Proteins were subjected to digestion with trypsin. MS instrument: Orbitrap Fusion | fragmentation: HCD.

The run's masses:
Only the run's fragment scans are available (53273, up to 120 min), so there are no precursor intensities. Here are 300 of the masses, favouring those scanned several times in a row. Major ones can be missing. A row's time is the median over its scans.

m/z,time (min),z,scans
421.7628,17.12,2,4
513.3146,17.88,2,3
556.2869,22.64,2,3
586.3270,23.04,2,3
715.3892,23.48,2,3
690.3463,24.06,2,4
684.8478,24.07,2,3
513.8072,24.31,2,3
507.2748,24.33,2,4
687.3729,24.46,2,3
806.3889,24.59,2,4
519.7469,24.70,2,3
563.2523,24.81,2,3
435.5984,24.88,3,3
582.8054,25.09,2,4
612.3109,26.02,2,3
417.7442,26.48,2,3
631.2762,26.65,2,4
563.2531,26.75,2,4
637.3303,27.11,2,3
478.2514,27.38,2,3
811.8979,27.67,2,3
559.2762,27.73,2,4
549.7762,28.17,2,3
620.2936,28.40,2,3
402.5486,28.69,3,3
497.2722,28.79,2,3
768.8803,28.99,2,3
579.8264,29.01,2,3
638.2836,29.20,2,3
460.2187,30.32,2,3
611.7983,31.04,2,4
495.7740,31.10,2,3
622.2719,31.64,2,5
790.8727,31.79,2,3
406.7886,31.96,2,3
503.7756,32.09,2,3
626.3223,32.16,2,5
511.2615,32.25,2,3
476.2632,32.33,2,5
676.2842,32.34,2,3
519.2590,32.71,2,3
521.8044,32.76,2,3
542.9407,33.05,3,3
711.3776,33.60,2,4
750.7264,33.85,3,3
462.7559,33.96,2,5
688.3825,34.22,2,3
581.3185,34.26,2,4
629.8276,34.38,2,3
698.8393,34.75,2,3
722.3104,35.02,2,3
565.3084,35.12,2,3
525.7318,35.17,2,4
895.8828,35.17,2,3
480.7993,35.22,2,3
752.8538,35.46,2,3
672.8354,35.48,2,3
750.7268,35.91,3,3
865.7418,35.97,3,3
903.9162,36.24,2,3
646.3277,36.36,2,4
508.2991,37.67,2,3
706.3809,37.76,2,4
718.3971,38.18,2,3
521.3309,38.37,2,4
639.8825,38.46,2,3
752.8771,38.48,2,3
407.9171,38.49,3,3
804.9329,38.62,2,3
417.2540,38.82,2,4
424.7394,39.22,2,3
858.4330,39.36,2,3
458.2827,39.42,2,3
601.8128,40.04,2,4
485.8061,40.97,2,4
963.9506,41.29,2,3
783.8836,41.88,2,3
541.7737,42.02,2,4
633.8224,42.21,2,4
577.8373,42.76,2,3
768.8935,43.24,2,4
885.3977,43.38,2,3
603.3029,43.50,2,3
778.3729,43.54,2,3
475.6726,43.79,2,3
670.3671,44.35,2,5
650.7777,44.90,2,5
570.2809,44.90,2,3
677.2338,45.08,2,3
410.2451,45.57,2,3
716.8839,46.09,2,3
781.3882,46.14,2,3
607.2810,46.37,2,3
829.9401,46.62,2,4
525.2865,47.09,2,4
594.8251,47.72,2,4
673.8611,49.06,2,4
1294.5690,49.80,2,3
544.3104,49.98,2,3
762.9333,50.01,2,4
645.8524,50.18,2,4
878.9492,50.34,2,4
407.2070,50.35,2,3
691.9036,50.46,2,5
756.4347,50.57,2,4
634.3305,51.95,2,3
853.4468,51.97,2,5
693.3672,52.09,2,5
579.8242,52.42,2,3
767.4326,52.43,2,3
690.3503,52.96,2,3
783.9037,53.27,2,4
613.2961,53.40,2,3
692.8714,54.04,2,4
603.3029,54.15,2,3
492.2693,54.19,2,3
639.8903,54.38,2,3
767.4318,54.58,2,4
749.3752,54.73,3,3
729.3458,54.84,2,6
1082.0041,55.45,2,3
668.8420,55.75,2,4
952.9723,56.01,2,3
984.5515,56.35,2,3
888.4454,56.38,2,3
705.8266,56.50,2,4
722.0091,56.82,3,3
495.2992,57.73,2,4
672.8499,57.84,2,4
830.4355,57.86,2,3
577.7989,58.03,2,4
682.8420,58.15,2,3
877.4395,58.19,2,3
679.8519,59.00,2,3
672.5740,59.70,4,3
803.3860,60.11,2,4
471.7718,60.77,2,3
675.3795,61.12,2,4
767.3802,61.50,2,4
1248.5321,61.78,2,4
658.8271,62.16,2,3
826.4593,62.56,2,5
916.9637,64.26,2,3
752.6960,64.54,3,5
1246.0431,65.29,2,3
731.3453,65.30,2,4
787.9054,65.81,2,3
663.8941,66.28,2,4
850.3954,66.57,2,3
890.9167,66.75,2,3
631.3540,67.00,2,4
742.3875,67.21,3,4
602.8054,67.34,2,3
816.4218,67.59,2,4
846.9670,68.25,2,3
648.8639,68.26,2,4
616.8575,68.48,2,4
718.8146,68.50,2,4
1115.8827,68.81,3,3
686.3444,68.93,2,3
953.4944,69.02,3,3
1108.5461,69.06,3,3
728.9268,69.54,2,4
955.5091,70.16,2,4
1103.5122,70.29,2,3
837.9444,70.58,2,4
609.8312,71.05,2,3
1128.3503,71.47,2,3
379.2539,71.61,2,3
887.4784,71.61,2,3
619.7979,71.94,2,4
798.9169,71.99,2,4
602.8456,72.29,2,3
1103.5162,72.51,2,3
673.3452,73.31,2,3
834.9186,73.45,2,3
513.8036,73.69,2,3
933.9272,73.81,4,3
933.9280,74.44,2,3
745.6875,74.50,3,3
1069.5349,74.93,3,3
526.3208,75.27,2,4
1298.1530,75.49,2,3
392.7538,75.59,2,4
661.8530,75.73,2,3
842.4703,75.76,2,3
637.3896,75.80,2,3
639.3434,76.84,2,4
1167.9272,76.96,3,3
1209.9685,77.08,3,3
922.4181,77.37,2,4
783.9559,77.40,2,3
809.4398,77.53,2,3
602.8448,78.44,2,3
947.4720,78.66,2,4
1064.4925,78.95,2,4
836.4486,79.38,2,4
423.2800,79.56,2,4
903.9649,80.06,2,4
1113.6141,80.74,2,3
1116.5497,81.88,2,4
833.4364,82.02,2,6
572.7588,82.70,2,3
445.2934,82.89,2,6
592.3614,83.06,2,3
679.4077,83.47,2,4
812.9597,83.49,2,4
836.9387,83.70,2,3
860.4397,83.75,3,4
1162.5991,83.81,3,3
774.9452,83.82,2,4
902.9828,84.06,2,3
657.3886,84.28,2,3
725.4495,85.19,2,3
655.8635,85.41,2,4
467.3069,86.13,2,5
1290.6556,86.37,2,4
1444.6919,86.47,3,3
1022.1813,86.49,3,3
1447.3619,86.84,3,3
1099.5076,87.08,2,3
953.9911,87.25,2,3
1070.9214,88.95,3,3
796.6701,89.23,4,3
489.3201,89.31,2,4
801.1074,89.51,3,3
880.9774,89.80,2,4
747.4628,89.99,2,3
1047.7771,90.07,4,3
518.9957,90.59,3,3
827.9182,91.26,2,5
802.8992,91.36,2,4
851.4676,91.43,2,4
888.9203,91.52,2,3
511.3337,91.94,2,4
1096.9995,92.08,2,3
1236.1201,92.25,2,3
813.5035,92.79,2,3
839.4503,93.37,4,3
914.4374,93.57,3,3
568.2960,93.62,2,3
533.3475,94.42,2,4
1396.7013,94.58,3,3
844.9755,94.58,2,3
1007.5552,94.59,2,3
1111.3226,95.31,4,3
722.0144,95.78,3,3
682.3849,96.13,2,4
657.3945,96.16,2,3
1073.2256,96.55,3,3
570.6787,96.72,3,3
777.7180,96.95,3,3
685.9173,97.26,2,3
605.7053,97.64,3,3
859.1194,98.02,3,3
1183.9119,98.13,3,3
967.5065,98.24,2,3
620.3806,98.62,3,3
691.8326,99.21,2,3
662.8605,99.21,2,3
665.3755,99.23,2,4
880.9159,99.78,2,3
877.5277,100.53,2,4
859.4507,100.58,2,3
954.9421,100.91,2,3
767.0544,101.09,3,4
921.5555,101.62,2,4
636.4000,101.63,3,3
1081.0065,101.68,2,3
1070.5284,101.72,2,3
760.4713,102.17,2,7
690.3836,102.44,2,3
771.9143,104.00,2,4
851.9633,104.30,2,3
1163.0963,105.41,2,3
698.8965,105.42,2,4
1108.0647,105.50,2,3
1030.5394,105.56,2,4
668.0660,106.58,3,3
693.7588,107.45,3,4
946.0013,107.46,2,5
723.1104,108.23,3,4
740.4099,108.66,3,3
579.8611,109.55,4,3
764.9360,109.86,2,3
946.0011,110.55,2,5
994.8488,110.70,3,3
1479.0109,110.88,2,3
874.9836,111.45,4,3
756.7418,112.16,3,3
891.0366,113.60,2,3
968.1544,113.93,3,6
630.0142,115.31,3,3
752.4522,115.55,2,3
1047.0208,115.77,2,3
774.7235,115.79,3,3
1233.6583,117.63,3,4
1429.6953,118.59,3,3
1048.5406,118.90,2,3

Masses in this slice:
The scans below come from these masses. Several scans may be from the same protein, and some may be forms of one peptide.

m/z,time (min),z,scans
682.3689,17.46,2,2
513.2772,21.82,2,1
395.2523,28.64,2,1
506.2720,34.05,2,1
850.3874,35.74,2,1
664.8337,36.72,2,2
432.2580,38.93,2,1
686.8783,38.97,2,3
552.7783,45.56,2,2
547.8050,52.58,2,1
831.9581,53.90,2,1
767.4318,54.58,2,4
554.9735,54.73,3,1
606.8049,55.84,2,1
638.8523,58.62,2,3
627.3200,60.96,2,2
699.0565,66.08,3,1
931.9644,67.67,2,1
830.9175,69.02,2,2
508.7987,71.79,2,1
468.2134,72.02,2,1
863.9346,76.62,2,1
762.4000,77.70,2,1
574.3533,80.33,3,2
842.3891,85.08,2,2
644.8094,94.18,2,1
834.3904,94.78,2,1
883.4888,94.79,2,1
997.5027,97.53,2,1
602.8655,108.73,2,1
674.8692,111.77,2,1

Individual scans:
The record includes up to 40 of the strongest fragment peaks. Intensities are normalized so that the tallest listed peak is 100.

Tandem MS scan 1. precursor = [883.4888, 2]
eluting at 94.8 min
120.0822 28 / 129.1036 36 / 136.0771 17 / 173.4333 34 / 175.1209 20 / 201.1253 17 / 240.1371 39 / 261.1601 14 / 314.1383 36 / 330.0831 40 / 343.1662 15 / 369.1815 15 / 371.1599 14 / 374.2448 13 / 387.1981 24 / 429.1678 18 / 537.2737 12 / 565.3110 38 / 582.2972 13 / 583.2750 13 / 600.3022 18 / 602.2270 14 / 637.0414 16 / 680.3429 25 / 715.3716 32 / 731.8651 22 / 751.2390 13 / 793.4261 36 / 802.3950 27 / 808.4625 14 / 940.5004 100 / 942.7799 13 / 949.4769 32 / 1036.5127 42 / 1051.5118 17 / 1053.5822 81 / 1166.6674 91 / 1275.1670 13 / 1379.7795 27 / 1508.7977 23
Identified fragments:
m/z 175.1209: y1 +R
m/z 565.3110: y4 +NIY
m/z 680.3429: y5 +D
m/z 793.4261: y6 +I
m/z 940.5004: y7 +F
m/z 1053.5822: y8 +L
m/z 1166.6674: y9 +L
m/z 1379.7795: y11 +NV
m/z 600.3022: b5
m/z 240.1371: b2-18
m/z 369.1815: b3-18
m/z 582.2972: b5-18
m/z 583.2750: b5-17
m/z 808.4625: b7-18
m/z 261.1601: int. LF
m/z 343.1662: int. ENV
m/z 374.2448: int. LLF
m/z 120.0822: F immonium
m/z 136.0771: Y immonium
Top hit: EKENVLLFIDNIYR
Confidence: 0.99
Alternatives: -

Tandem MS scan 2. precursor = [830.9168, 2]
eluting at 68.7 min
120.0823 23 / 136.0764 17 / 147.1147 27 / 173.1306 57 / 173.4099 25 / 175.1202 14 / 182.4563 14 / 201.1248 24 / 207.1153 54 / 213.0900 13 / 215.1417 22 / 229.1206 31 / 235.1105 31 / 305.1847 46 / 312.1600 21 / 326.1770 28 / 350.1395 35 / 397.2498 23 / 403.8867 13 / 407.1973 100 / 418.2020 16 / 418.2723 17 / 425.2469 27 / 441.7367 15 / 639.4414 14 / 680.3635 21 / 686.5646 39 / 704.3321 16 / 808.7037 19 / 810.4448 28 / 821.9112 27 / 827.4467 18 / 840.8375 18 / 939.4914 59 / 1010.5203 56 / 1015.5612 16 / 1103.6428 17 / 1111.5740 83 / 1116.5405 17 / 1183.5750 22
Identified fragments:
m/z 147.1147: y1 +K
m/z 305.1847: y3 +SA
m/z 418.2723: y4 +I
m/z 810.4448: y7 +YQT
m/z 939.4914: y8 +E
m/z 1010.5203: y9 +A
m/z 1111.5740: y10 +T
m/z 235.1105: b2 +SF
m/z 350.1395: b3 +D
m/z 201.1248: y2-17
m/z 704.3321: b7-18
m/z 207.1153: a2
m/z 821.9112: precursor-18^2
m/z 215.1417: int. LT
m/z 120.0823: F immonium
m/z 136.0764: Y immonium
Top hit: SFDSLTAEYQTISAK
Confidence: 0.99
Alternatives: -

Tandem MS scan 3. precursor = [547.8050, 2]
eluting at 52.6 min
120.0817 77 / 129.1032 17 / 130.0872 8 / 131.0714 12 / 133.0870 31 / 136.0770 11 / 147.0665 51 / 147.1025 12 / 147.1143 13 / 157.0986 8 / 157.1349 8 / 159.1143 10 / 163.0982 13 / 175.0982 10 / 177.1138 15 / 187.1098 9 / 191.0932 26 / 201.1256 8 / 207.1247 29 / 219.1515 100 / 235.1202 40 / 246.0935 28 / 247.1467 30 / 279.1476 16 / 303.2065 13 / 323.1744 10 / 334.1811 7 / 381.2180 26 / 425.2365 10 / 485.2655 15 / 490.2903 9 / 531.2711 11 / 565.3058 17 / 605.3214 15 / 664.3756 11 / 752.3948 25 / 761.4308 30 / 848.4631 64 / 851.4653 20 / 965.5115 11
Identified fragments:
m/z 147.1143: y1 +K
m/z 303.2065: y3 +GV
m/z 565.3058: y5 +FD
m/z 664.3756: y6 +V
m/z 761.4308: y7 +P
m/z 381.2180: y7^2
m/z 848.4631: y8 +S
m/z 247.1467: b2 +FV
m/z 334.1811: b3 +S
m/z 129.1032: y1-18
m/z 130.0872: y1-17
m/z 219.1515: a2
m/z 157.0986: int. GV
m/z 159.1143: int. VS-28
m/z 187.1098: int. VS
m/z 120.0817: F immonium
Top hit: FVSPVFDGVK
Confidence: 0.99
Alternatives: -
Probably co-isolated: MNVFDTELK, charge 2, m/z 548.78; its peaks: b2 246.0935, y4 490.2903, y5 605.3214, y6 752.3948, y7 851.4653, y8 965.5115

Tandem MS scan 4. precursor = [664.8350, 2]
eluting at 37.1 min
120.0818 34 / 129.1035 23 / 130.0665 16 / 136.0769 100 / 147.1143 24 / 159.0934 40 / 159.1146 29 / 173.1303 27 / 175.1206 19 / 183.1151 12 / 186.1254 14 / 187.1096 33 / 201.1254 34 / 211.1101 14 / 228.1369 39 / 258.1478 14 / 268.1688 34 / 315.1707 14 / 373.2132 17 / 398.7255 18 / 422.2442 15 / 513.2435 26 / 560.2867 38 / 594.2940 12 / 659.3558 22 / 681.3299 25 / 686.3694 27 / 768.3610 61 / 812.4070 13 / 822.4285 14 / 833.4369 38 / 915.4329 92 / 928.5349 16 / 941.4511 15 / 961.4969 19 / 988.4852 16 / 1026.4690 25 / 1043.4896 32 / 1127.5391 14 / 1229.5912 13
Identified fragments:
m/z 147.1143: y1 +K
m/z 422.2442: y3 +FQ
m/z 594.2940: y5 +GD
m/z 681.3299: y6 +S
m/z 768.3610: y7 +S
m/z 915.4329: y8 +F
m/z 1043.4896: y9 +Q
m/z 1229.5912: y11 +SV
m/z 187.1096: b2 +VS
m/z 129.1035: y1-18
m/z 258.1478: y2-17
m/z 1026.4690: y9-17
m/z 513.2435: y9-18^2
m/z 268.1688: b3-18
m/z 159.1146: a2
m/z 228.1369: int. VQ
m/z 315.1707: int. SVQ
m/z 120.0818: F immonium
Top hit: VSVQFSSGDFQK
Confidence: 0.99
Alternatives: -

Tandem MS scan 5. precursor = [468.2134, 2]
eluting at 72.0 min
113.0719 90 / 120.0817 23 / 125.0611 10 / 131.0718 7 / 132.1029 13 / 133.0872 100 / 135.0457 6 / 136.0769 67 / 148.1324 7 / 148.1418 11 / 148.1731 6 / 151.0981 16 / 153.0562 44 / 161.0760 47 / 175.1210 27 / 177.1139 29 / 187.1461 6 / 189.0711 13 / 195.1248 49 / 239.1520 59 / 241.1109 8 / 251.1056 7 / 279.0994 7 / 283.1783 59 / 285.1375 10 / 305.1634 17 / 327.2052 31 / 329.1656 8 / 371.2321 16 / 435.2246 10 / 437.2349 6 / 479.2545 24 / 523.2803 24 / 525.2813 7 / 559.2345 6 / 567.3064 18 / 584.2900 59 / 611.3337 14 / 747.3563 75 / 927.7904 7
Identified fragments:
m/z 175.1210: y1 +R
m/z 584.2900: y4 +DFF
m/z 747.3563: y5 +Y
m/z 189.0711: b2 +GM
m/z 305.1634: y2-17
m/z 161.0760: a2
m/z 120.0817: F immonium
m/z 136.0769: Y immonium
Top hit: GMYDFFR
Confidence: 0.80
Alternatives: -

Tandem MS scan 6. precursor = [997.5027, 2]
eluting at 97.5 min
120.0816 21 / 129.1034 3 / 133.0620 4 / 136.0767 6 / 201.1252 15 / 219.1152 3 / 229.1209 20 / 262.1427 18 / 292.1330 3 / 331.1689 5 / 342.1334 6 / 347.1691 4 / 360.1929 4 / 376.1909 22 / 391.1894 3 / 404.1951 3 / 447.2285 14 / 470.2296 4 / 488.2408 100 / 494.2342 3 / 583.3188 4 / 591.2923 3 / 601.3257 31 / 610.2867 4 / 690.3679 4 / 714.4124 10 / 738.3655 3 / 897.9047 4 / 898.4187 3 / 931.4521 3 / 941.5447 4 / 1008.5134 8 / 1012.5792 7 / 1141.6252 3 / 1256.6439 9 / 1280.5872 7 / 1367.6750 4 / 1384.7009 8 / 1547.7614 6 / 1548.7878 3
Identified fragments:
m/z 262.1427: y2 +DK
m/z 391.1894: y3 +E
m/z 488.2408: y4 +P
m/z 601.3257: y5 +L
m/z 714.4124: y6 +I
m/z 941.5447: y8 +NI
m/z 1012.5792: y9 +A
m/z 1141.6252: y10 +E
m/z 1256.6439: y11 +D
m/z 1384.7009: y12 +Q
m/z 1547.7614: y13 +Y
m/z 229.1209: b2 +DL
m/z 376.1909: b3 +F
m/z 447.2285: b4 +A
m/z 610.2867: b5 +Y
m/z 1280.5872: b11
m/z 129.1034: y1-18
m/z 470.2296: y4-18
m/z 583.3188: y5-18
m/z 1367.6750: y12-17
m/z 201.1252: a2
m/z 219.1152: int. FA
m/z 292.1330: int. YQ
m/z 342.1334: int. PED
m/z 120.0816: F immonium
m/z 136.0767: Y immonium
Top hit: DLFAYQDEANIILPEDK
Confidence: 0.99
Alternatives: -

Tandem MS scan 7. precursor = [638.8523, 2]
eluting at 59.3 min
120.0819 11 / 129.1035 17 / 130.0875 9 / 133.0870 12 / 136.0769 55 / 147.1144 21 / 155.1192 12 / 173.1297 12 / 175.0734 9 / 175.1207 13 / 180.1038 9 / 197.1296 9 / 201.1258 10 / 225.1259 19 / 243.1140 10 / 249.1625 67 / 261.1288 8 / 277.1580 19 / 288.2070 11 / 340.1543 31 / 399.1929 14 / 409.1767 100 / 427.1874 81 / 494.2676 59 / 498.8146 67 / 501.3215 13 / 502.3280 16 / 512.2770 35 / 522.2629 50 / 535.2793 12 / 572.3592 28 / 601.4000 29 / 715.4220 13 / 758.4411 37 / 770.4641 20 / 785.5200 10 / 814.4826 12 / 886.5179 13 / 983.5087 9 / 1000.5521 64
Identified fragments:
m/z 175.1207: y1 +R
m/z 288.2070: y2 +I
m/z 501.3215: y4 +NV
m/z 572.3592: y5 +A
m/z 758.4411: y6 +W
m/z 1000.5521: y8 +NQ
m/z 277.1580: b2 +IY
m/z 249.1625: a2
m/z 136.0769: Y immonium
Top hit: IYNQWANVIR
Confidence: 0.99
Alternatives: -

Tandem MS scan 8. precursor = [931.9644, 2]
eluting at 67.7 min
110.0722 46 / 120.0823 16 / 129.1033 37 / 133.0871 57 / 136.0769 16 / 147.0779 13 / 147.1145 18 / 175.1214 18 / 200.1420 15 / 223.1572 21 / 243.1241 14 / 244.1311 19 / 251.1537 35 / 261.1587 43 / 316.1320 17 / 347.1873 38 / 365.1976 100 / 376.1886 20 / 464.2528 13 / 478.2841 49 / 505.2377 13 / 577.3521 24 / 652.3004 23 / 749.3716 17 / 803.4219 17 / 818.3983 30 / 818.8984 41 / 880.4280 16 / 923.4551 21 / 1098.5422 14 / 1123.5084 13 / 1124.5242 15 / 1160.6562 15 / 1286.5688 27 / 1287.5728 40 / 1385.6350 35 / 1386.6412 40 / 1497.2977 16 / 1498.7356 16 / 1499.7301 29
Identified fragments:
m/z 147.1145: y1 +K
m/z 261.1587: y2 +N
m/z 376.1886: y3 +D
m/z 505.2377: y4 +E
m/z 652.3004: y5 +F
m/z 1123.5084: y9
m/z 1286.5688: y10 +Y
m/z 1385.6350: y11 +V
m/z 1498.7356: y12 +L
m/z 818.3983: y13^2 +H
m/z 365.1976: b3 +NIH
m/z 478.2841: b4 +L
m/z 577.3521: b5 +V
m/z 1098.5422: b9
m/z 129.1033: y1-18
m/z 244.1311: y2-17
m/z 347.1873: b3-18
m/z 200.1420: a2
m/z 923.4551: precursor-17^2
m/z 223.1572: int. IH-28
m/z 251.1537: int. IH
m/z 110.0722: H immonium
m/z 120.0823: F immonium
m/z 136.0769: Y immonium
m/z 818.8984: y13^2 13C
m/z 1287.5728: y10 13C
m/z 1386.6412: y11 13C
m/z 1499.7301: y12 13C
Top hit: NIHLVYDENIFEDNK
Confidence: 0.99
Alternatives: -

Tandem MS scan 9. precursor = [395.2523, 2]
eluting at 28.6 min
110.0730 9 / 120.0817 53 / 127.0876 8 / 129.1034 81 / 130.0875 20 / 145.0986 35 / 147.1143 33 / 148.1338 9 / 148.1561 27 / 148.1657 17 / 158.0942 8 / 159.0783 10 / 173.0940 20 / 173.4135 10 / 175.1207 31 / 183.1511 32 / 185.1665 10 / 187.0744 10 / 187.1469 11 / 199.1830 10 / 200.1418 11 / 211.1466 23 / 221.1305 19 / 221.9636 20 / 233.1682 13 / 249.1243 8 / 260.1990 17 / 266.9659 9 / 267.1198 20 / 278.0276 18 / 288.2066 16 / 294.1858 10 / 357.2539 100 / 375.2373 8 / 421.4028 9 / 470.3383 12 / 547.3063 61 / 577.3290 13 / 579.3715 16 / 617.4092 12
Identified fragments:
m/z 147.1143: y1 +K
m/z 260.1990: y2 +L
m/z 357.2539: y3 +P
m/z 470.3383: y4 +I
m/z 617.4092: y5 +F
m/z 173.0940: b2 +AT
m/z 129.1034: y1-18
m/z 130.0875: y1-17
m/z 145.0986: a2
m/z 120.0817: F immonium
Top hit: ATFIPLK
Confidence: 0.99
Alternatives: -

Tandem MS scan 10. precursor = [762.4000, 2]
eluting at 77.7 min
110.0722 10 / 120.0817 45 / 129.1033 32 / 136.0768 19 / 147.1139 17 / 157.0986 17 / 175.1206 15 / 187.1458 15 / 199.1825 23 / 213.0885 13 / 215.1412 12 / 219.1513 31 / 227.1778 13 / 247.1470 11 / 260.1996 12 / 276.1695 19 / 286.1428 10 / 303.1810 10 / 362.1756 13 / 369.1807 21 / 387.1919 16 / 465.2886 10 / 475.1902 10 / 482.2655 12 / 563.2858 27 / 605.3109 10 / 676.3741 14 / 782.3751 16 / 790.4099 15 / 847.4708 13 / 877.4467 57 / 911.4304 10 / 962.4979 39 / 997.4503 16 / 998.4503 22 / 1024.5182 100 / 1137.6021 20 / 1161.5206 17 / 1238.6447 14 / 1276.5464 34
Identified fragments:
m/z 175.1206: y1 +R
m/z 276.1695: y2 +T
m/z 563.2858: y5 +SAE
m/z 676.3741: y6 +I
m/z 790.4099: y7 +N
m/z 877.4467: y8 +S
m/z 1024.5182: y9 +F
m/z 1137.6021: y10 +L
m/z 1238.6447: y11 +T
m/z 157.0986: b2 +GV
m/z 286.1428: b3 +E
m/z 387.1919: b4 +T
m/z 369.1807: b4-18
m/z 482.2655: b5-18
m/z 129.1033: a2
m/z 187.1458: int. TL-28
m/z 215.1412: int. TL
m/z 120.0817: F immonium
Top hit: GVETLFSNISAETR
Confidence: 0.99
Alternatives: -

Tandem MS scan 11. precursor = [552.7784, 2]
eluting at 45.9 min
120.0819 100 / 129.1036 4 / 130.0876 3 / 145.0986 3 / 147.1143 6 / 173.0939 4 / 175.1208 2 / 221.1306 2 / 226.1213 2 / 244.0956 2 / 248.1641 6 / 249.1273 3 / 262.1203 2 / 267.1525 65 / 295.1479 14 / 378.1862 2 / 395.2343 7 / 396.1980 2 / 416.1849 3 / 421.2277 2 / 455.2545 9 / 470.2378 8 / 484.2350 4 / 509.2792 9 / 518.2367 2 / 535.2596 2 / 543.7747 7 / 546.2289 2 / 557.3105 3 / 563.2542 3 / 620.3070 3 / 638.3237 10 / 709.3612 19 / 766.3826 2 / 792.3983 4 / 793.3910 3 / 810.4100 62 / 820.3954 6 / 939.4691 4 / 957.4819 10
Identified fragments:
m/z 147.1143: y1 +K
m/z 248.1641: y2 +T
m/z 395.2343: y3 +F
m/z 509.2792: y4 +N
m/z 638.3237: y5 +E
m/z 709.3612: y6 +A
m/z 810.4100: y7 +T
m/z 957.4819: y8 +F
m/z 295.1479: b2 +FF
m/z 396.1980: b3 +T
m/z 129.1036: y1-18
m/z 130.0876: y1-17
m/z 620.3070: y5-18
m/z 792.3983: y7-18
m/z 793.3910: y7-17
m/z 939.4691: y8-18
m/z 470.2378: y8-18^2
m/z 378.1862: b3-18
m/z 267.1525: a2
m/z 543.7747: precursor-18^2
m/z 145.0986: int. TA-28
m/z 173.0939: int. TA
m/z 221.1306: int. FT-28
m/z 244.0956: int. EN
m/z 249.1273: int. FT
m/z 262.1203: int. NF
m/z 416.1849: int. TAEN
m/z 120.0819: F immonium
Top hit: FFTAENFTK
Confidence: 0.99
Alternatives: -

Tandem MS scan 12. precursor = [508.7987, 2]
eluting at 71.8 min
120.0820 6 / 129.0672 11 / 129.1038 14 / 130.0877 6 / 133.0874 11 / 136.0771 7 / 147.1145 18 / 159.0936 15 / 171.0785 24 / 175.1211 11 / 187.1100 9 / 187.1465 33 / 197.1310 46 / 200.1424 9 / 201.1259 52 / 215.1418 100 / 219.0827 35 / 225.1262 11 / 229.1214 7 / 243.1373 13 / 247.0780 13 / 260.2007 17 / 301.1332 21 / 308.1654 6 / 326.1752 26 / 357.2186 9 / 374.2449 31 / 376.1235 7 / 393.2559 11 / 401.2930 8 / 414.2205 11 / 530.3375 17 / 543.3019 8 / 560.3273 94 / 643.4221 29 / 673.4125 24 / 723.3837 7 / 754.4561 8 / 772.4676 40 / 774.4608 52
Identified fragments:
m/z 147.1145: y1 +K
m/z 260.2007: y2 +L
m/z 374.2449: y3 +N
m/z 560.3273: y4 +W
m/z 673.4125: y5 +L
m/z 774.4608: y6 +T
m/z 243.1373: b2 +EI
m/z 129.1038: y1-18
m/z 130.0877: y1-17
m/z 357.2186: y3-17
m/z 543.3019: y4-17
m/z 225.1262: b2-18
m/z 326.1752: b3-18
m/z 215.1418: a2
m/z 301.1332: int. WN
m/z 414.2205: int. LWN
m/z 159.0936: W immonium
Top hit: EITLWNLK
Confidence: 0.99
Alternatives: -
Probably co-isolated: DMELELLR, charge 2, m/z 509.77; its peaks: y1 175.1211, b2 247.0780, b3 376.1235, y3 401.2930, y4 530.3375, y5 643.4221, y6 772.4676

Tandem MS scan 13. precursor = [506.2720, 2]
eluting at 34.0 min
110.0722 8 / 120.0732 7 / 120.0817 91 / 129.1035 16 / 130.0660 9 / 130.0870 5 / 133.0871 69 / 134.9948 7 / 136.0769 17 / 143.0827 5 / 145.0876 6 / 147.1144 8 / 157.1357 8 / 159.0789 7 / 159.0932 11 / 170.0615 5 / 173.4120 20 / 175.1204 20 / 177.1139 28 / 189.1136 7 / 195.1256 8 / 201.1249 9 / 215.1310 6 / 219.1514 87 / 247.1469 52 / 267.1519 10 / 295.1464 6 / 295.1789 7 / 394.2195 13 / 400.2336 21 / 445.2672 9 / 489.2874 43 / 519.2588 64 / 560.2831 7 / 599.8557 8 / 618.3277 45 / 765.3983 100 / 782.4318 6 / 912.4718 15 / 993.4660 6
Identified fragments:
m/z 175.1204: y1 +R
m/z 519.2588: y5
m/z 618.3277: y6 +V
m/z 765.3983: y7 +F
m/z 912.4718: y8 +F
m/z 247.1469: b2 +VF
m/z 394.2195: b3 +F
m/z 219.1514: a2
m/z 159.0789: int. GT
m/z 267.1519: int. FF-28
m/z 295.1464: int. FF
m/z 120.0817: F immonium
Top hit: VFFVGTGER
Confidence: 0.99
Alternatives: -

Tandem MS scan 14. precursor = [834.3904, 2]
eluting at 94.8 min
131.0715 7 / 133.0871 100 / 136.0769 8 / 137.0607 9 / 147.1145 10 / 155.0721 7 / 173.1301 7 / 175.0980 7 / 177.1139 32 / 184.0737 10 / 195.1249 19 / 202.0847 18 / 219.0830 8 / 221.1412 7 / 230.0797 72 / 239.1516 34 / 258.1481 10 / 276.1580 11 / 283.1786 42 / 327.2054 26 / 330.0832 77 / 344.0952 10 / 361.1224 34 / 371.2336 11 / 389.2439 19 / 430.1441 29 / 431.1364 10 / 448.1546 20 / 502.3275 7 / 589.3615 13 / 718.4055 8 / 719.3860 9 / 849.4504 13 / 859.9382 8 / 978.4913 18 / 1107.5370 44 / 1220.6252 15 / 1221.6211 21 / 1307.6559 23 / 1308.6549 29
Identified fragments:
m/z 147.1145: y1 +K
m/z 276.1580: y2 +E
m/z 389.2439: y3 +I
m/z 502.3275: y4 +L
m/z 589.3615: y5 +S
m/z 718.4055: y6 +E
m/z 849.4504: y7 +M
m/z 978.4913: y8 +E
m/z 1107.5370: y9 +E
m/z 1220.6252: y10 +I
m/z 1307.6559: y11 +S
m/z 230.0797: b2 +ND
m/z 361.1224: b3 +M
m/z 448.1546: b4 +S
m/z 258.1481: y2-18
m/z 371.2336: y3-18
m/z 344.0952: b3-17
m/z 430.1441: b4-18
m/z 202.0847: a2
m/z 219.0830: int. MS
m/z 1221.6211: y10 13C
m/z 1308.6549: y11 13C
Top hit: NDMSIEEMESLIEK
Confidence: 0.99
Alternatives: -

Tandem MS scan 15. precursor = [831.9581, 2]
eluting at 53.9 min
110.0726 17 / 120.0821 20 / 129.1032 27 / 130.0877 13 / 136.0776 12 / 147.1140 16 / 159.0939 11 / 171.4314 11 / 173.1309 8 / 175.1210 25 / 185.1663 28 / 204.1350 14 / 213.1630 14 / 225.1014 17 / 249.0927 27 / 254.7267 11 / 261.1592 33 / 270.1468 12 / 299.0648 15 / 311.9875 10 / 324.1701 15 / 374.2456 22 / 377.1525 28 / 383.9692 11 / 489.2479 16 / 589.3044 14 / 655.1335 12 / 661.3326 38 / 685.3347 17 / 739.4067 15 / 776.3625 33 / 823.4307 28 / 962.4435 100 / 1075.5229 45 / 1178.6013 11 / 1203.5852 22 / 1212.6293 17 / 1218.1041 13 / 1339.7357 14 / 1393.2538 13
Identified fragments:
m/z 147.1140: y1 +K
m/z 204.1350: y2 +G
m/z 261.1592: y3 +G
m/z 374.2456: y4 +L
m/z 1339.7357: y12
m/z 324.1701: b3 +VSH
m/z 129.1032: y1-18
m/z 130.0877: y1-17
m/z 823.4307: precursor-17^2
m/z 110.0726: H immonium
m/z 120.0821: F immonium
m/z 136.0776: Y immonium
Top hit: VSHKDYDAIFILGGK
Confidence: 0.90
Alternatives: -
Probably co-isolated: LVTM(ox)QIWDTAGQER, charge 2, m/z 832.42; its peaks: y1 175.1210, b2 213.1630, y4 489.2479, b5 589.3044, y6 661.3326, y7 776.3625, y8 962.4435, y9 1075.5229, y10 1203.5852

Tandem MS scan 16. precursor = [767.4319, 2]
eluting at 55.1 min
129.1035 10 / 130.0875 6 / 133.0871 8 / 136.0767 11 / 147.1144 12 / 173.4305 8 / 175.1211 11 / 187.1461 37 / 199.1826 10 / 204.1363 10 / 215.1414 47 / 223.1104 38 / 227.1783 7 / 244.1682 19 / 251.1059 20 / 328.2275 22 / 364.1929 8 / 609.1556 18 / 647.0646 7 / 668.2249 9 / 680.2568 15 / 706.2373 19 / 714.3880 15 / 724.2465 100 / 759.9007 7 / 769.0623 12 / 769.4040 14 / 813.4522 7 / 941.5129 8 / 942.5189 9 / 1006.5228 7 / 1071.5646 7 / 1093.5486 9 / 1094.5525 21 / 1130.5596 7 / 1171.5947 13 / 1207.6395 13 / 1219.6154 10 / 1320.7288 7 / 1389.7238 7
Identified fragments:
m/z 147.1144: y1 +K
m/z 1006.5228: y10
m/z 1093.5486: y11 +S
m/z 215.1414: b2 +TI
m/z 328.2275: b3 +I
m/z 129.1035: y1-18
m/z 130.0875: y1-17
m/z 187.1461: a2
Top hit: TIIISSSADDLAVTK
Confidence: 0.90
Alternatives: -

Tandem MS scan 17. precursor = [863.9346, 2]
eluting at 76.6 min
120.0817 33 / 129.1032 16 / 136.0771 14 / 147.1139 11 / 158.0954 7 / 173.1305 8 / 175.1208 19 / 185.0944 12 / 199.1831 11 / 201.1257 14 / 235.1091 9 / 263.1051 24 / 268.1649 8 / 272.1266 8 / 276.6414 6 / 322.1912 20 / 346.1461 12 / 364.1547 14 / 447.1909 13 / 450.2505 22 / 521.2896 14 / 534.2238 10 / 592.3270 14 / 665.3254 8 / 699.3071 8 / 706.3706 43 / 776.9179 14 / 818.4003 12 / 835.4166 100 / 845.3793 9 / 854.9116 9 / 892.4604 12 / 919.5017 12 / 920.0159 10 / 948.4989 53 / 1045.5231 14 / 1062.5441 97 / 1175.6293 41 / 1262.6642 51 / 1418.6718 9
Identified fragments:
m/z 175.1208: y1 +R
m/z 322.1912: y2 +F
m/z 450.2505: y3 +Q
m/z 521.2896: y4 +A
m/z 592.3270: y5 +A
m/z 706.3706: y6 +N
m/z 835.4166: y7 +E
m/z 948.4989: y8 +I
m/z 1062.5441: y9 +N
m/z 1175.6293: y10 +L
m/z 1262.6642: y11 +S
m/z 263.1051: b2 +FD
m/z 364.1547: b3 +T
m/z 665.3254: b6 +TSL
m/z 158.0954: y1-17
m/z 1045.5231: y9-17
m/z 346.1461: b3-18
m/z 447.1909: b4-18
m/z 534.2238: b5-18
m/z 235.1091: a2
m/z 173.1305: int. SL-28
m/z 201.1257: int. SL
m/z 120.0817: F immonium
Top hit: FDTTSLNIENAAQFR
Confidence: 0.99
Alternatives: -

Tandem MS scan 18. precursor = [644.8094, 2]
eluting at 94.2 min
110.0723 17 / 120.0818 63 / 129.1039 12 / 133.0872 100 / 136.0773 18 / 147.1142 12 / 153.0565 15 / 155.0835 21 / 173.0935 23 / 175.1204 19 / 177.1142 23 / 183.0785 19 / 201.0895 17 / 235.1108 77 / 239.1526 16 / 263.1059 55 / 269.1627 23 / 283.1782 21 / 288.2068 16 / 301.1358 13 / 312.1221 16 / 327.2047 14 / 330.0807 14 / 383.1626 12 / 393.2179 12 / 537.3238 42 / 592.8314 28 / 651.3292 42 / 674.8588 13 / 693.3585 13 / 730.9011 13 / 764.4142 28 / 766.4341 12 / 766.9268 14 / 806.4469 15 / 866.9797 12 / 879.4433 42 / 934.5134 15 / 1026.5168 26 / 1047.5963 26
Identified fragments:
m/z 175.1204: y1 +R
m/z 651.3292: y5
m/z 764.4142: y6 +L
m/z 879.4433: y7 +D
m/z 1026.5168: y8 +F
m/z 263.1059: b2 +DF
m/z 235.1108: a2
m/z 120.0818: F immonium
Top hit: DFFDLSQNFR
Confidence: 0.99
Alternatives: -

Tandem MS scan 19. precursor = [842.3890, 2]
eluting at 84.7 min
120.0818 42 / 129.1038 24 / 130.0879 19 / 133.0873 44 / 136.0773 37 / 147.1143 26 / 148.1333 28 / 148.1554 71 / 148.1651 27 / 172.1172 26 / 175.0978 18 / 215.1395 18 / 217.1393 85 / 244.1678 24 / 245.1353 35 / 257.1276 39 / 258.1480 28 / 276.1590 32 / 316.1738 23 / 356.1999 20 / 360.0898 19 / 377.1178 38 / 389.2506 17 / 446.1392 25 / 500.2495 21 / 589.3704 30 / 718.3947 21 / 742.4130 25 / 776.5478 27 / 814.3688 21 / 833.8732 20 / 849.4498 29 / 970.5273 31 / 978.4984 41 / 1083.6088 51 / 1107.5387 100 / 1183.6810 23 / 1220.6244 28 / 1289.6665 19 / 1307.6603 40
Compared with scan 14, the neutral mass is about 16.00 Da heavier. The peaks in common include scan 14's y1, y2, y7, y8, y9, y10 and y11. Shifted by that mass: scan 14's b3 to 377.1178.
Identified fragments:
m/z 147.1143: y1 +K
m/z 276.1590: y2 +E
m/z 849.4498: y7
m/z 978.4984: y8 +E
m/z 1107.5387: y9 +E
m/z 1220.6244: y10 +I
m/z 1307.6603: y11 +S
m/z 377.1178: b3 +NDM(ox)
m/z 129.1038: y1-18
m/z 130.0879: y1-17
m/z 258.1480: y2-18
m/z 360.0898: b3-17
m/z 446.1392: b4-18
m/z 833.8732: precursor-17^2
Top hit: NDM(ox)SIEEMESLIEK
Confidence: 0.99
Alternatives: -

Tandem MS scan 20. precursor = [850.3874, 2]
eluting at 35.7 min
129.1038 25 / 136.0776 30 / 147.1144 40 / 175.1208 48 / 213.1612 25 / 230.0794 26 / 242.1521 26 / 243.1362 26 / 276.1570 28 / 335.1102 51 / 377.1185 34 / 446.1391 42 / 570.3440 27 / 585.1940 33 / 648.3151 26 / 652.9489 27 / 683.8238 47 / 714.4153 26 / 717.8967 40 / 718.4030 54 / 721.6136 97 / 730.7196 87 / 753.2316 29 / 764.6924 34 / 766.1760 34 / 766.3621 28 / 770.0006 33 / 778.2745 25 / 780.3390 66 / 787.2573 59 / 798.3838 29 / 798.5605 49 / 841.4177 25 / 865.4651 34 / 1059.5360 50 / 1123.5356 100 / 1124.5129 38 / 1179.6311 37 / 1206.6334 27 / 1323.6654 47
Compared with scan 19, this peptide measures about 16.00 Da heavier. Recurring here: scan 19's b3, y1 and y2. Shifted by that mass: scan 19's y9 to 1123.5356, y11 to 1323.6654.
Identified fragments:
m/z 147.1144: y1 +K
m/z 276.1570: y2 +E
m/z 718.4030: y6
m/z 1123.5356: y9 +EEM(ox)
m/z 1323.6654: y11 +SI
m/z 230.0794: b2 +ND
m/z 377.1185: b3 +M(ox)
m/z 129.1038: y1-18
m/z 1059.5360: y9-64
m/z 446.1391: b4-18
Top hit: NDM(ox)SIEEM(ox)ESLIEK
Confidence: 0.90
Alternatives: -

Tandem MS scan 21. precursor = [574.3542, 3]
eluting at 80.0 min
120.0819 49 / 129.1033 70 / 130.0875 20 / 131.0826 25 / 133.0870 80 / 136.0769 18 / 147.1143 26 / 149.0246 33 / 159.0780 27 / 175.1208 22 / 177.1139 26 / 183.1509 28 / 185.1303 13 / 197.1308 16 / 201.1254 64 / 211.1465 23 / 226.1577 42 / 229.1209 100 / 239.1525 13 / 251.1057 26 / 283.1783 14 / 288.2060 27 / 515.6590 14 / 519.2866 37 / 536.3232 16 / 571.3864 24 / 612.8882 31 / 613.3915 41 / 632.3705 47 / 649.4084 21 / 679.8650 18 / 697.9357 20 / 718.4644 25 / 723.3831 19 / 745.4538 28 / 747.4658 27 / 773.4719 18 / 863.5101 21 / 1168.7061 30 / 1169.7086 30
Identified fragments:
m/z 147.1143: y1 +K
m/z 519.2866: y5
m/z 632.3705: y6 +I
m/z 745.4538: y7 +I
m/z 1168.7061: y11
m/z 229.1209: b2 +VE
m/z 863.5101: b8
m/z 129.1033: y1-18
m/z 130.0875: y1-17
m/z 201.1254: a2
m/z 536.3232: int. PKPVN
m/z 649.4084: int. PKPVNI
m/z 1169.7086: y11 13C
Top hit: VEVPKPVNIIISGIDK
Confidence: 0.99
Alternatives: -

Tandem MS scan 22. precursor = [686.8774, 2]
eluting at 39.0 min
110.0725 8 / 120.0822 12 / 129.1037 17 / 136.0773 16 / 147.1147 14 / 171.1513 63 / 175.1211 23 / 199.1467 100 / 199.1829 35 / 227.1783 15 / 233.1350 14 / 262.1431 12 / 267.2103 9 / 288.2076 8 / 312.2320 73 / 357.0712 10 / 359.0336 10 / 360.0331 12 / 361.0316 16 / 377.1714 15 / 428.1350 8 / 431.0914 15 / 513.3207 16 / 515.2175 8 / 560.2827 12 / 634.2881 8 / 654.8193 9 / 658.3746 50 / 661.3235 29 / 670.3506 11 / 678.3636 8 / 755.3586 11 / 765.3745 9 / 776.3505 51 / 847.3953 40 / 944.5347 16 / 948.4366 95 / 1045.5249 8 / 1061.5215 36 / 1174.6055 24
Identified fragments:
m/z 147.1147: y1 +K
m/z 262.1431: y2 +D
m/z 377.1714: y3 +D
m/z 661.3235: y6 +GNI
m/z 776.3505: y7 +D
m/z 847.3953: y8 +A
m/z 948.4366: y9 +T
m/z 1061.5215: y10 +I
m/z 1174.6055: y11 +L
m/z 199.1467: b2 +VV
m/z 312.2320: b3 +L
m/z 129.1037: y1-18
m/z 171.1513: a2
m/z 678.3636: precursor-17^2
m/z 199.1829: int. LI-28
m/z 227.1783: int. LI
Top hit: VVLITADGNIDDK
Confidence: 0.99
Alternatives: -

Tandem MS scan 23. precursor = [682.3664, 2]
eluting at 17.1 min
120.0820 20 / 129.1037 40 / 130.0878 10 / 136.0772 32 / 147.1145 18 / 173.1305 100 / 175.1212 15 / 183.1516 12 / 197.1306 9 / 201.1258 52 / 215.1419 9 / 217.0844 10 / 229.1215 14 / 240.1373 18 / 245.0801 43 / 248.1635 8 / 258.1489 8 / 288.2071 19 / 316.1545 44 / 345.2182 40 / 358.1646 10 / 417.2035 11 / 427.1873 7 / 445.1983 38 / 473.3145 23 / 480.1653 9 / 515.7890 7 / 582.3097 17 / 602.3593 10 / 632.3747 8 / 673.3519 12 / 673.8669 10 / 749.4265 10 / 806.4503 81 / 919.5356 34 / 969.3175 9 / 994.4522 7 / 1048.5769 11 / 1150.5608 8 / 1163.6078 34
Identified fragments:
m/z 147.1145: y1 +K
m/z 248.1635: y2 +T
m/z 345.2182: y3 +P
m/z 473.3145: y4 +K
m/z 602.3593: y5 +E
m/z 749.4265: y6 +F
m/z 806.4503: y7 +G
m/z 919.5356: y8 +I
m/z 1048.5769: y9 +E
m/z 1163.6078: y10 +D
m/z 582.3097: y10^2
m/z 201.1258: b2 +SL
m/z 316.1545: b3 +D
m/z 445.1983: b4 +E
m/z 129.1037: y1-18
m/z 130.0878: y1-17
m/z 515.7890: y9-18^2
m/z 427.1873: b4-18
m/z 173.1305: a2
m/z 417.2035: a4
m/z 217.0844: int. DE-28
m/z 229.1215: int. LD
m/z 240.1373: int. EK-18
m/z 245.0801: int. DE
m/z 258.1489: int. EK
m/z 358.1646: int. LDE
m/z 120.0820: F immonium
Top hit: SLDEIGFEKPTK
Confidence: 0.99
Alternatives: -

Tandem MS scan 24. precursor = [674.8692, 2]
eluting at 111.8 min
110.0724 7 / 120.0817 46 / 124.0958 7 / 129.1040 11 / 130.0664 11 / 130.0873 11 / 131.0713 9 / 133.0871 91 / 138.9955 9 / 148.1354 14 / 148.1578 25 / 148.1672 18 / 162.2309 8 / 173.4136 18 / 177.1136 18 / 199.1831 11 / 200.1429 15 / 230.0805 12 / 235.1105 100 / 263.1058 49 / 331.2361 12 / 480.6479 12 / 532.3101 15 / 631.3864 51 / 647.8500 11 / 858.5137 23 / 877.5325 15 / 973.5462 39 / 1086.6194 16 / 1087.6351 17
Identified fragments:
m/z 331.2361: y3 +LAK
m/z 532.3101: y5 +NS
m/z 631.3864: y6 +V
m/z 858.5137: y8 +NI
m/z 973.5462: y9 +D
m/z 1086.6194: y10 +I
m/z 263.1058: b2 +DF
m/z 129.1040: y1-18
m/z 130.0873: y1-17
m/z 200.1429: y2-18
m/z 235.1105: a2
m/z 230.0805: int. DN
m/z 120.0817: F immonium
Top hit: DFIDNIVNSLAK
Confidence: 0.99
Alternatives: -

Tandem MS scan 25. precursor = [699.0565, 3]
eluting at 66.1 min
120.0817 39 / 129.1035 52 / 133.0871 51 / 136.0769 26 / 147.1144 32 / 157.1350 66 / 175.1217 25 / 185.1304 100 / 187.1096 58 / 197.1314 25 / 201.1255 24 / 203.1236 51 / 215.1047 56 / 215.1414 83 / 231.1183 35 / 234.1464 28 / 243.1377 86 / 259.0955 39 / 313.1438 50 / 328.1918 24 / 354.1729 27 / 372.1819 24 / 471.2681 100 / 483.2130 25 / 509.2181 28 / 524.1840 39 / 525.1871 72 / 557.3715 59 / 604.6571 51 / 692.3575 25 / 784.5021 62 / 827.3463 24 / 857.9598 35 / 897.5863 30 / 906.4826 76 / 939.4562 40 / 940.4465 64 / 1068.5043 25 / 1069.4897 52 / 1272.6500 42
Identified fragments:
m/z 147.1144: y1 +K
m/z 1272.6500: y12
m/z 857.9598: y16^2
m/z 906.4826: y17^2 +P
m/z 604.6571: y17^3
m/z 185.1304: b2 +AL
m/z 129.1035: y1-18
m/z 201.1255: y2-17
m/z 692.3575: y13-17^2
m/z 157.1350: a2
Top hit: ALVPSINKPVEDTVEGLDAK
Confidence: 0.90
Alternatives: -

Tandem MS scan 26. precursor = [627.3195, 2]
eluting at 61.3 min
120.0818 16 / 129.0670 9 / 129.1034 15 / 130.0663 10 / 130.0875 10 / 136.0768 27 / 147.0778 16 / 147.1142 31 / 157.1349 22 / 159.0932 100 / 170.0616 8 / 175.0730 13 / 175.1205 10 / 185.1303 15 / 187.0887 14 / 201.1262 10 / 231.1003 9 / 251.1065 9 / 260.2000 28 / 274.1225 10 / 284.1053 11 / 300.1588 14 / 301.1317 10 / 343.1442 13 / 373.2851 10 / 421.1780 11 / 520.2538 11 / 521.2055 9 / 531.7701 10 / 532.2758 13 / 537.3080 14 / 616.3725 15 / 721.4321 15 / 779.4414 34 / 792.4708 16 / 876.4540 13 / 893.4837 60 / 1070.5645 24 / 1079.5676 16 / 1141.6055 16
Identified fragments:
m/z 147.1142: y1 +K
m/z 260.2000: y2 +L
m/z 373.2851: y3 +I
m/z 616.3725: y5 +NE
m/z 779.4414: y6 +Y
m/z 893.4837: y7 +N
m/z 1079.5676: y8 +W
m/z 175.0730: b2 +SS
m/z 129.1034: y1-18
m/z 130.0875: y1-17
m/z 876.4540: y7-17
m/z 531.7701: y8-17^2
m/z 343.1442: b3-18
m/z 147.0778: a2
m/z 274.1225: int. SW
m/z 301.1317: int. WN
m/z 521.2055: int. NYNE
m/z 136.0768: Y immonium
m/z 159.0932: W immonium
m/z 532.2758: y8-17^2 13C
Top hit: SSWNYNEILK
Confidence: 0.99
Alternatives: -
Probably co-isolated: IADYAAIYLNK, charge 2, m/z 627.85; its peaks: b2 185.1303, b3 300.1588, y4 537.3080, y6 721.4321, y7 792.4708, y9 1070.5645, y10 1141.6055

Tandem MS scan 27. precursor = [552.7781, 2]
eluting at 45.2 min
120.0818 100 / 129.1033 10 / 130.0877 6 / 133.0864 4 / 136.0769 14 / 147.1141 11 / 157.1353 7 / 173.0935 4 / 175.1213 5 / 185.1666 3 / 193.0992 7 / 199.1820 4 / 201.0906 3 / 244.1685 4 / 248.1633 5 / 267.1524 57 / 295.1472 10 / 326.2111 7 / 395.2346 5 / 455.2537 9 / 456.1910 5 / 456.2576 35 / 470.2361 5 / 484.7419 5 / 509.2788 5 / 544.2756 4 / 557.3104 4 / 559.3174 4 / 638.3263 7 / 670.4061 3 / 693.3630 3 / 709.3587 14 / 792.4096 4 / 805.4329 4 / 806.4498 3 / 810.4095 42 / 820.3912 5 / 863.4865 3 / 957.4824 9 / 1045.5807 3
The same precursor as scan 11. Recurring here: scan 11's y1, y2, y3, y4, y5, y6, y7 and y8.
Identified fragments:
m/z 147.1141: y1 +K
m/z 248.1633: y2 +T
m/z 395.2346: y3 +F
m/z 509.2788: y4 +N
m/z 638.3263: y5 +E
m/z 709.3587: y6 +A
m/z 810.4095: y7 +T
m/z 957.4824: y8 +F
m/z 295.1472: b2 +FF
m/z 129.1033: y1-18
m/z 130.0877: y1-17
m/z 792.4096: y7-18
m/z 470.2361: y8-18^2
m/z 267.1524: a2
m/z 173.0935: int. TA
m/z 201.0906: int. AE
m/z 120.0818: F immonium
Top hit: FFTAENFTK
Confidence: 0.99
Alternatives: -

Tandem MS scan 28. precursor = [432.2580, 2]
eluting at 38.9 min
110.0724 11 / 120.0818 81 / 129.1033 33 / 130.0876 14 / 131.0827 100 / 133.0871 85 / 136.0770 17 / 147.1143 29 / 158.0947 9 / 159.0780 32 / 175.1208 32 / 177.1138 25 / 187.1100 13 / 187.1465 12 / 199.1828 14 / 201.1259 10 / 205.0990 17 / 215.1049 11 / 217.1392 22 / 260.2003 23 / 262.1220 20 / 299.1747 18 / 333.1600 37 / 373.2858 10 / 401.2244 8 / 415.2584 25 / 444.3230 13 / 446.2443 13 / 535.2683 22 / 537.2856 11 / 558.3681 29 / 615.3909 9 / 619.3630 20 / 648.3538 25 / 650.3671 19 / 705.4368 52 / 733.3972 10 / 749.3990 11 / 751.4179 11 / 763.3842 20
Identified fragments:
m/z 147.1143: y1 +K
m/z 260.2003: y2 +L
m/z 373.2858: y3 +L
m/z 444.3230: y4 +A
m/z 558.3681: y5 +N
m/z 705.4368: y6 +F
m/z 159.0780: b2 +SA
m/z 129.1033: y1-18
m/z 130.0876: y1-17
m/z 131.0827: a2
m/z 299.1747: int. NAL
m/z 333.1600: int. AFN
m/z 446.2443: int. FNAL
m/z 120.0818: F immonium
Top hit: SAFNALLK
Confidence: 0.99
Alternatives: -

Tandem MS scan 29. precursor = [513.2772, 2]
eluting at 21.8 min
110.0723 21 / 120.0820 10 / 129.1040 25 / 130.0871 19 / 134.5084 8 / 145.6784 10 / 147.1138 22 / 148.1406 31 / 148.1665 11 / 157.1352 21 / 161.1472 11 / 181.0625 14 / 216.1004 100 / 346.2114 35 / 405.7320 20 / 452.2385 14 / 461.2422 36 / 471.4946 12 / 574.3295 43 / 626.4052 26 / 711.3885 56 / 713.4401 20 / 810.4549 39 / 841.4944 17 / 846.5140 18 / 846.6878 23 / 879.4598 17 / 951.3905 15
Identified fragments:
m/z 147.1138: y1 +K
m/z 346.2114: y4 +AGA
m/z 461.2422: y5 +D
m/z 574.3295: y6 +L
m/z 711.3885: y7 +H
m/z 810.4549: y8 +V
m/z 405.7320: y8^2
m/z 216.1004: b2 +SQ
m/z 452.2385: b4 +VH
m/z 129.1040: y1-18
m/z 130.0871: y1-17
m/z 110.0723: H immonium
Top hit: SQVHLDAGAK
Confidence: 0.99
Alternatives: -

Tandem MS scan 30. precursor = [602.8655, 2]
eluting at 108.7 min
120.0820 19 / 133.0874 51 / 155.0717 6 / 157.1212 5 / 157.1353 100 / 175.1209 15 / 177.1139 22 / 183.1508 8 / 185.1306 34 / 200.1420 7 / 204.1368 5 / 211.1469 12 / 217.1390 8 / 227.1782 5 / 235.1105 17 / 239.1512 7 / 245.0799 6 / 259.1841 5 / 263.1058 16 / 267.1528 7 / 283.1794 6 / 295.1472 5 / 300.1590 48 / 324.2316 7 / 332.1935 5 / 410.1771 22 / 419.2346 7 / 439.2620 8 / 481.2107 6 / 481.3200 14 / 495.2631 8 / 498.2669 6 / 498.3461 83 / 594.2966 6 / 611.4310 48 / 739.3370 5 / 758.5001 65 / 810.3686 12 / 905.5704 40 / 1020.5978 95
Identified fragments:
m/z 175.1209: y1 +R
m/z 498.3461: y4 +PIL
m/z 611.4310: y5 +I
m/z 758.5001: y6 +F
m/z 905.5704: y7 +F
m/z 1020.5978: y8 +D
m/z 185.1306: b2 +AI
m/z 300.1590: b3 +D
m/z 594.2966: b5 +FF
m/z 481.3200: y4-17
m/z 157.1353: a2
m/z 183.1508: int. IP-28
m/z 211.1469: int. IP
m/z 227.1782: int. IL
m/z 235.1105: int. DF-28
m/z 263.1058: int. DF
m/z 267.1528: int. FF-28
m/z 295.1472: int. FF
m/z 324.2316: int. IPI
m/z 410.1771: int. DFF
m/z 120.0820: F immonium
Top hit: AIDFFIPILR
Confidence: 0.99
Alternatives: -

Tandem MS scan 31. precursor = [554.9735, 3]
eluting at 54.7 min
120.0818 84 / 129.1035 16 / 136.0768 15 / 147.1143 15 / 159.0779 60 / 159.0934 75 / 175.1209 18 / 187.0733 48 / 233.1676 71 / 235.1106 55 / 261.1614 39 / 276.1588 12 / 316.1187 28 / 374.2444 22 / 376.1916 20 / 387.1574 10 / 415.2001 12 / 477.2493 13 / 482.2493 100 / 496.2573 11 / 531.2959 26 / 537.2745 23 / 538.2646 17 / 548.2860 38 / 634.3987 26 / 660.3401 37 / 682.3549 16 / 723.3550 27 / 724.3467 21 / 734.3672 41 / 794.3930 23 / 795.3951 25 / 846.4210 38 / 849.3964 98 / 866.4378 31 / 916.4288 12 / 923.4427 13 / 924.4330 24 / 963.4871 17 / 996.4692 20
Identified fragments:
m/z 147.1143: y1 +K
m/z 374.2444: y4 +LGG
m/z 634.3987: y6 +FI
m/z 916.4288: b8
m/z 129.1035: y1-18
m/z 120.0818: F immonium
m/z 136.0768: Y immonium
Top hit: VSHKDYDAIFILGGK
Confidence: 0.90
Alternatives: -

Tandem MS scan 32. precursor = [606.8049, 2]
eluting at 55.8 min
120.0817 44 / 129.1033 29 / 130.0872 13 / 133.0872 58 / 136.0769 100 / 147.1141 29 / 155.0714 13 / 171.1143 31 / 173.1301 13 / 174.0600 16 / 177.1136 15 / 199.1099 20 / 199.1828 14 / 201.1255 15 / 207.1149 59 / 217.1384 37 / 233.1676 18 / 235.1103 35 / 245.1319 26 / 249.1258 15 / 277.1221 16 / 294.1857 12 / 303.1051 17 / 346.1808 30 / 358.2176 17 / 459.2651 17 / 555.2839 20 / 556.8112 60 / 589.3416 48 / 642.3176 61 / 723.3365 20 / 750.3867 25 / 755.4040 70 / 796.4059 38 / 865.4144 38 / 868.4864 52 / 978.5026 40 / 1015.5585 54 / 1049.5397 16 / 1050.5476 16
Identified fragments:
m/z 147.1141: y1 +K
m/z 750.3867: y6
m/z 865.4144: y7 +D
m/z 978.5026: y8 +I
m/z 1049.5397: y9 +A
m/z 235.1103: b2 +YA
m/z 129.1033: y1-18
m/z 130.0872: y1-17
m/z 207.1149: a2
m/z 120.0817: F immonium
m/z 136.0769: Y immonium
m/z 1050.5476: y9 13C
Top hit: YAIDNFNLDK
Confidence: 0.99
Alternatives: -
Probably co-isolated: TPFLLSGTSYK, charge 2, m/z 607.33; its peaks: b2 199.1099, b3 346.1808, b4 459.2651, y5 555.2839, y6 642.3176, y7 755.4040, y8 868.4864, y9 1015.5585

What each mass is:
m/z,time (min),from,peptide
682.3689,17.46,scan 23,SLDEIGFEKPTK
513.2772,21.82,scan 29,SQVHLDAGAK
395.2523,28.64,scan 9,ATFIPLK
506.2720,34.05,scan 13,VFFVGTGER
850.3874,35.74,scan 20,NDM(ox)SIEEM(ox)ESLIEK
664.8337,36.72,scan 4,VSVQFSSGDFQK
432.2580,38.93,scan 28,SAFNALLK
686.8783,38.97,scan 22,VVLITADGNIDDK
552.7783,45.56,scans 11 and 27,FFTAENFTK
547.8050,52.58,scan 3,FVSPVFDGVK
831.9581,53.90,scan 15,VSHKDYDAIFILGGK
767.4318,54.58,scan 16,TIIISSSADDLAVTK
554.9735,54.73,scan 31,VSHKDYDAIFILGGK
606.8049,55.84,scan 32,YAIDNFNLDK
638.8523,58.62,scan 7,IYNQWANVIR
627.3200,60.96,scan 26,SSWNYNEILK
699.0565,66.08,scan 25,ALVPSINKPVEDTVEGLDAK
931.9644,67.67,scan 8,NIHLVYDENIFEDNK
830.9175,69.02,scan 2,SFDSLTAEYQTISAK
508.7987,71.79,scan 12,EITLWNLK
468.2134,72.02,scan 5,GMYDFFR (uncertain)
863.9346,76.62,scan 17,FDTTSLNIENAAQFR
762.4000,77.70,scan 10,GVETLFSNISAETR
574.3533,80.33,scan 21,VEVPKPVNIIISGIDK
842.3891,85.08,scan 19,NDM(ox)SIEEMESLIEK
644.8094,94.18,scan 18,DFFDLSQNFR
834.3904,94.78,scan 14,NDMSIEEMESLIEK
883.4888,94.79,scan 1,EKENVLLFIDNIYR
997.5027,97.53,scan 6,DLFAYQDEANIILPEDK
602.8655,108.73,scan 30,AIDFFIPILR
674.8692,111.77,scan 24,DFIDNIVNSLAK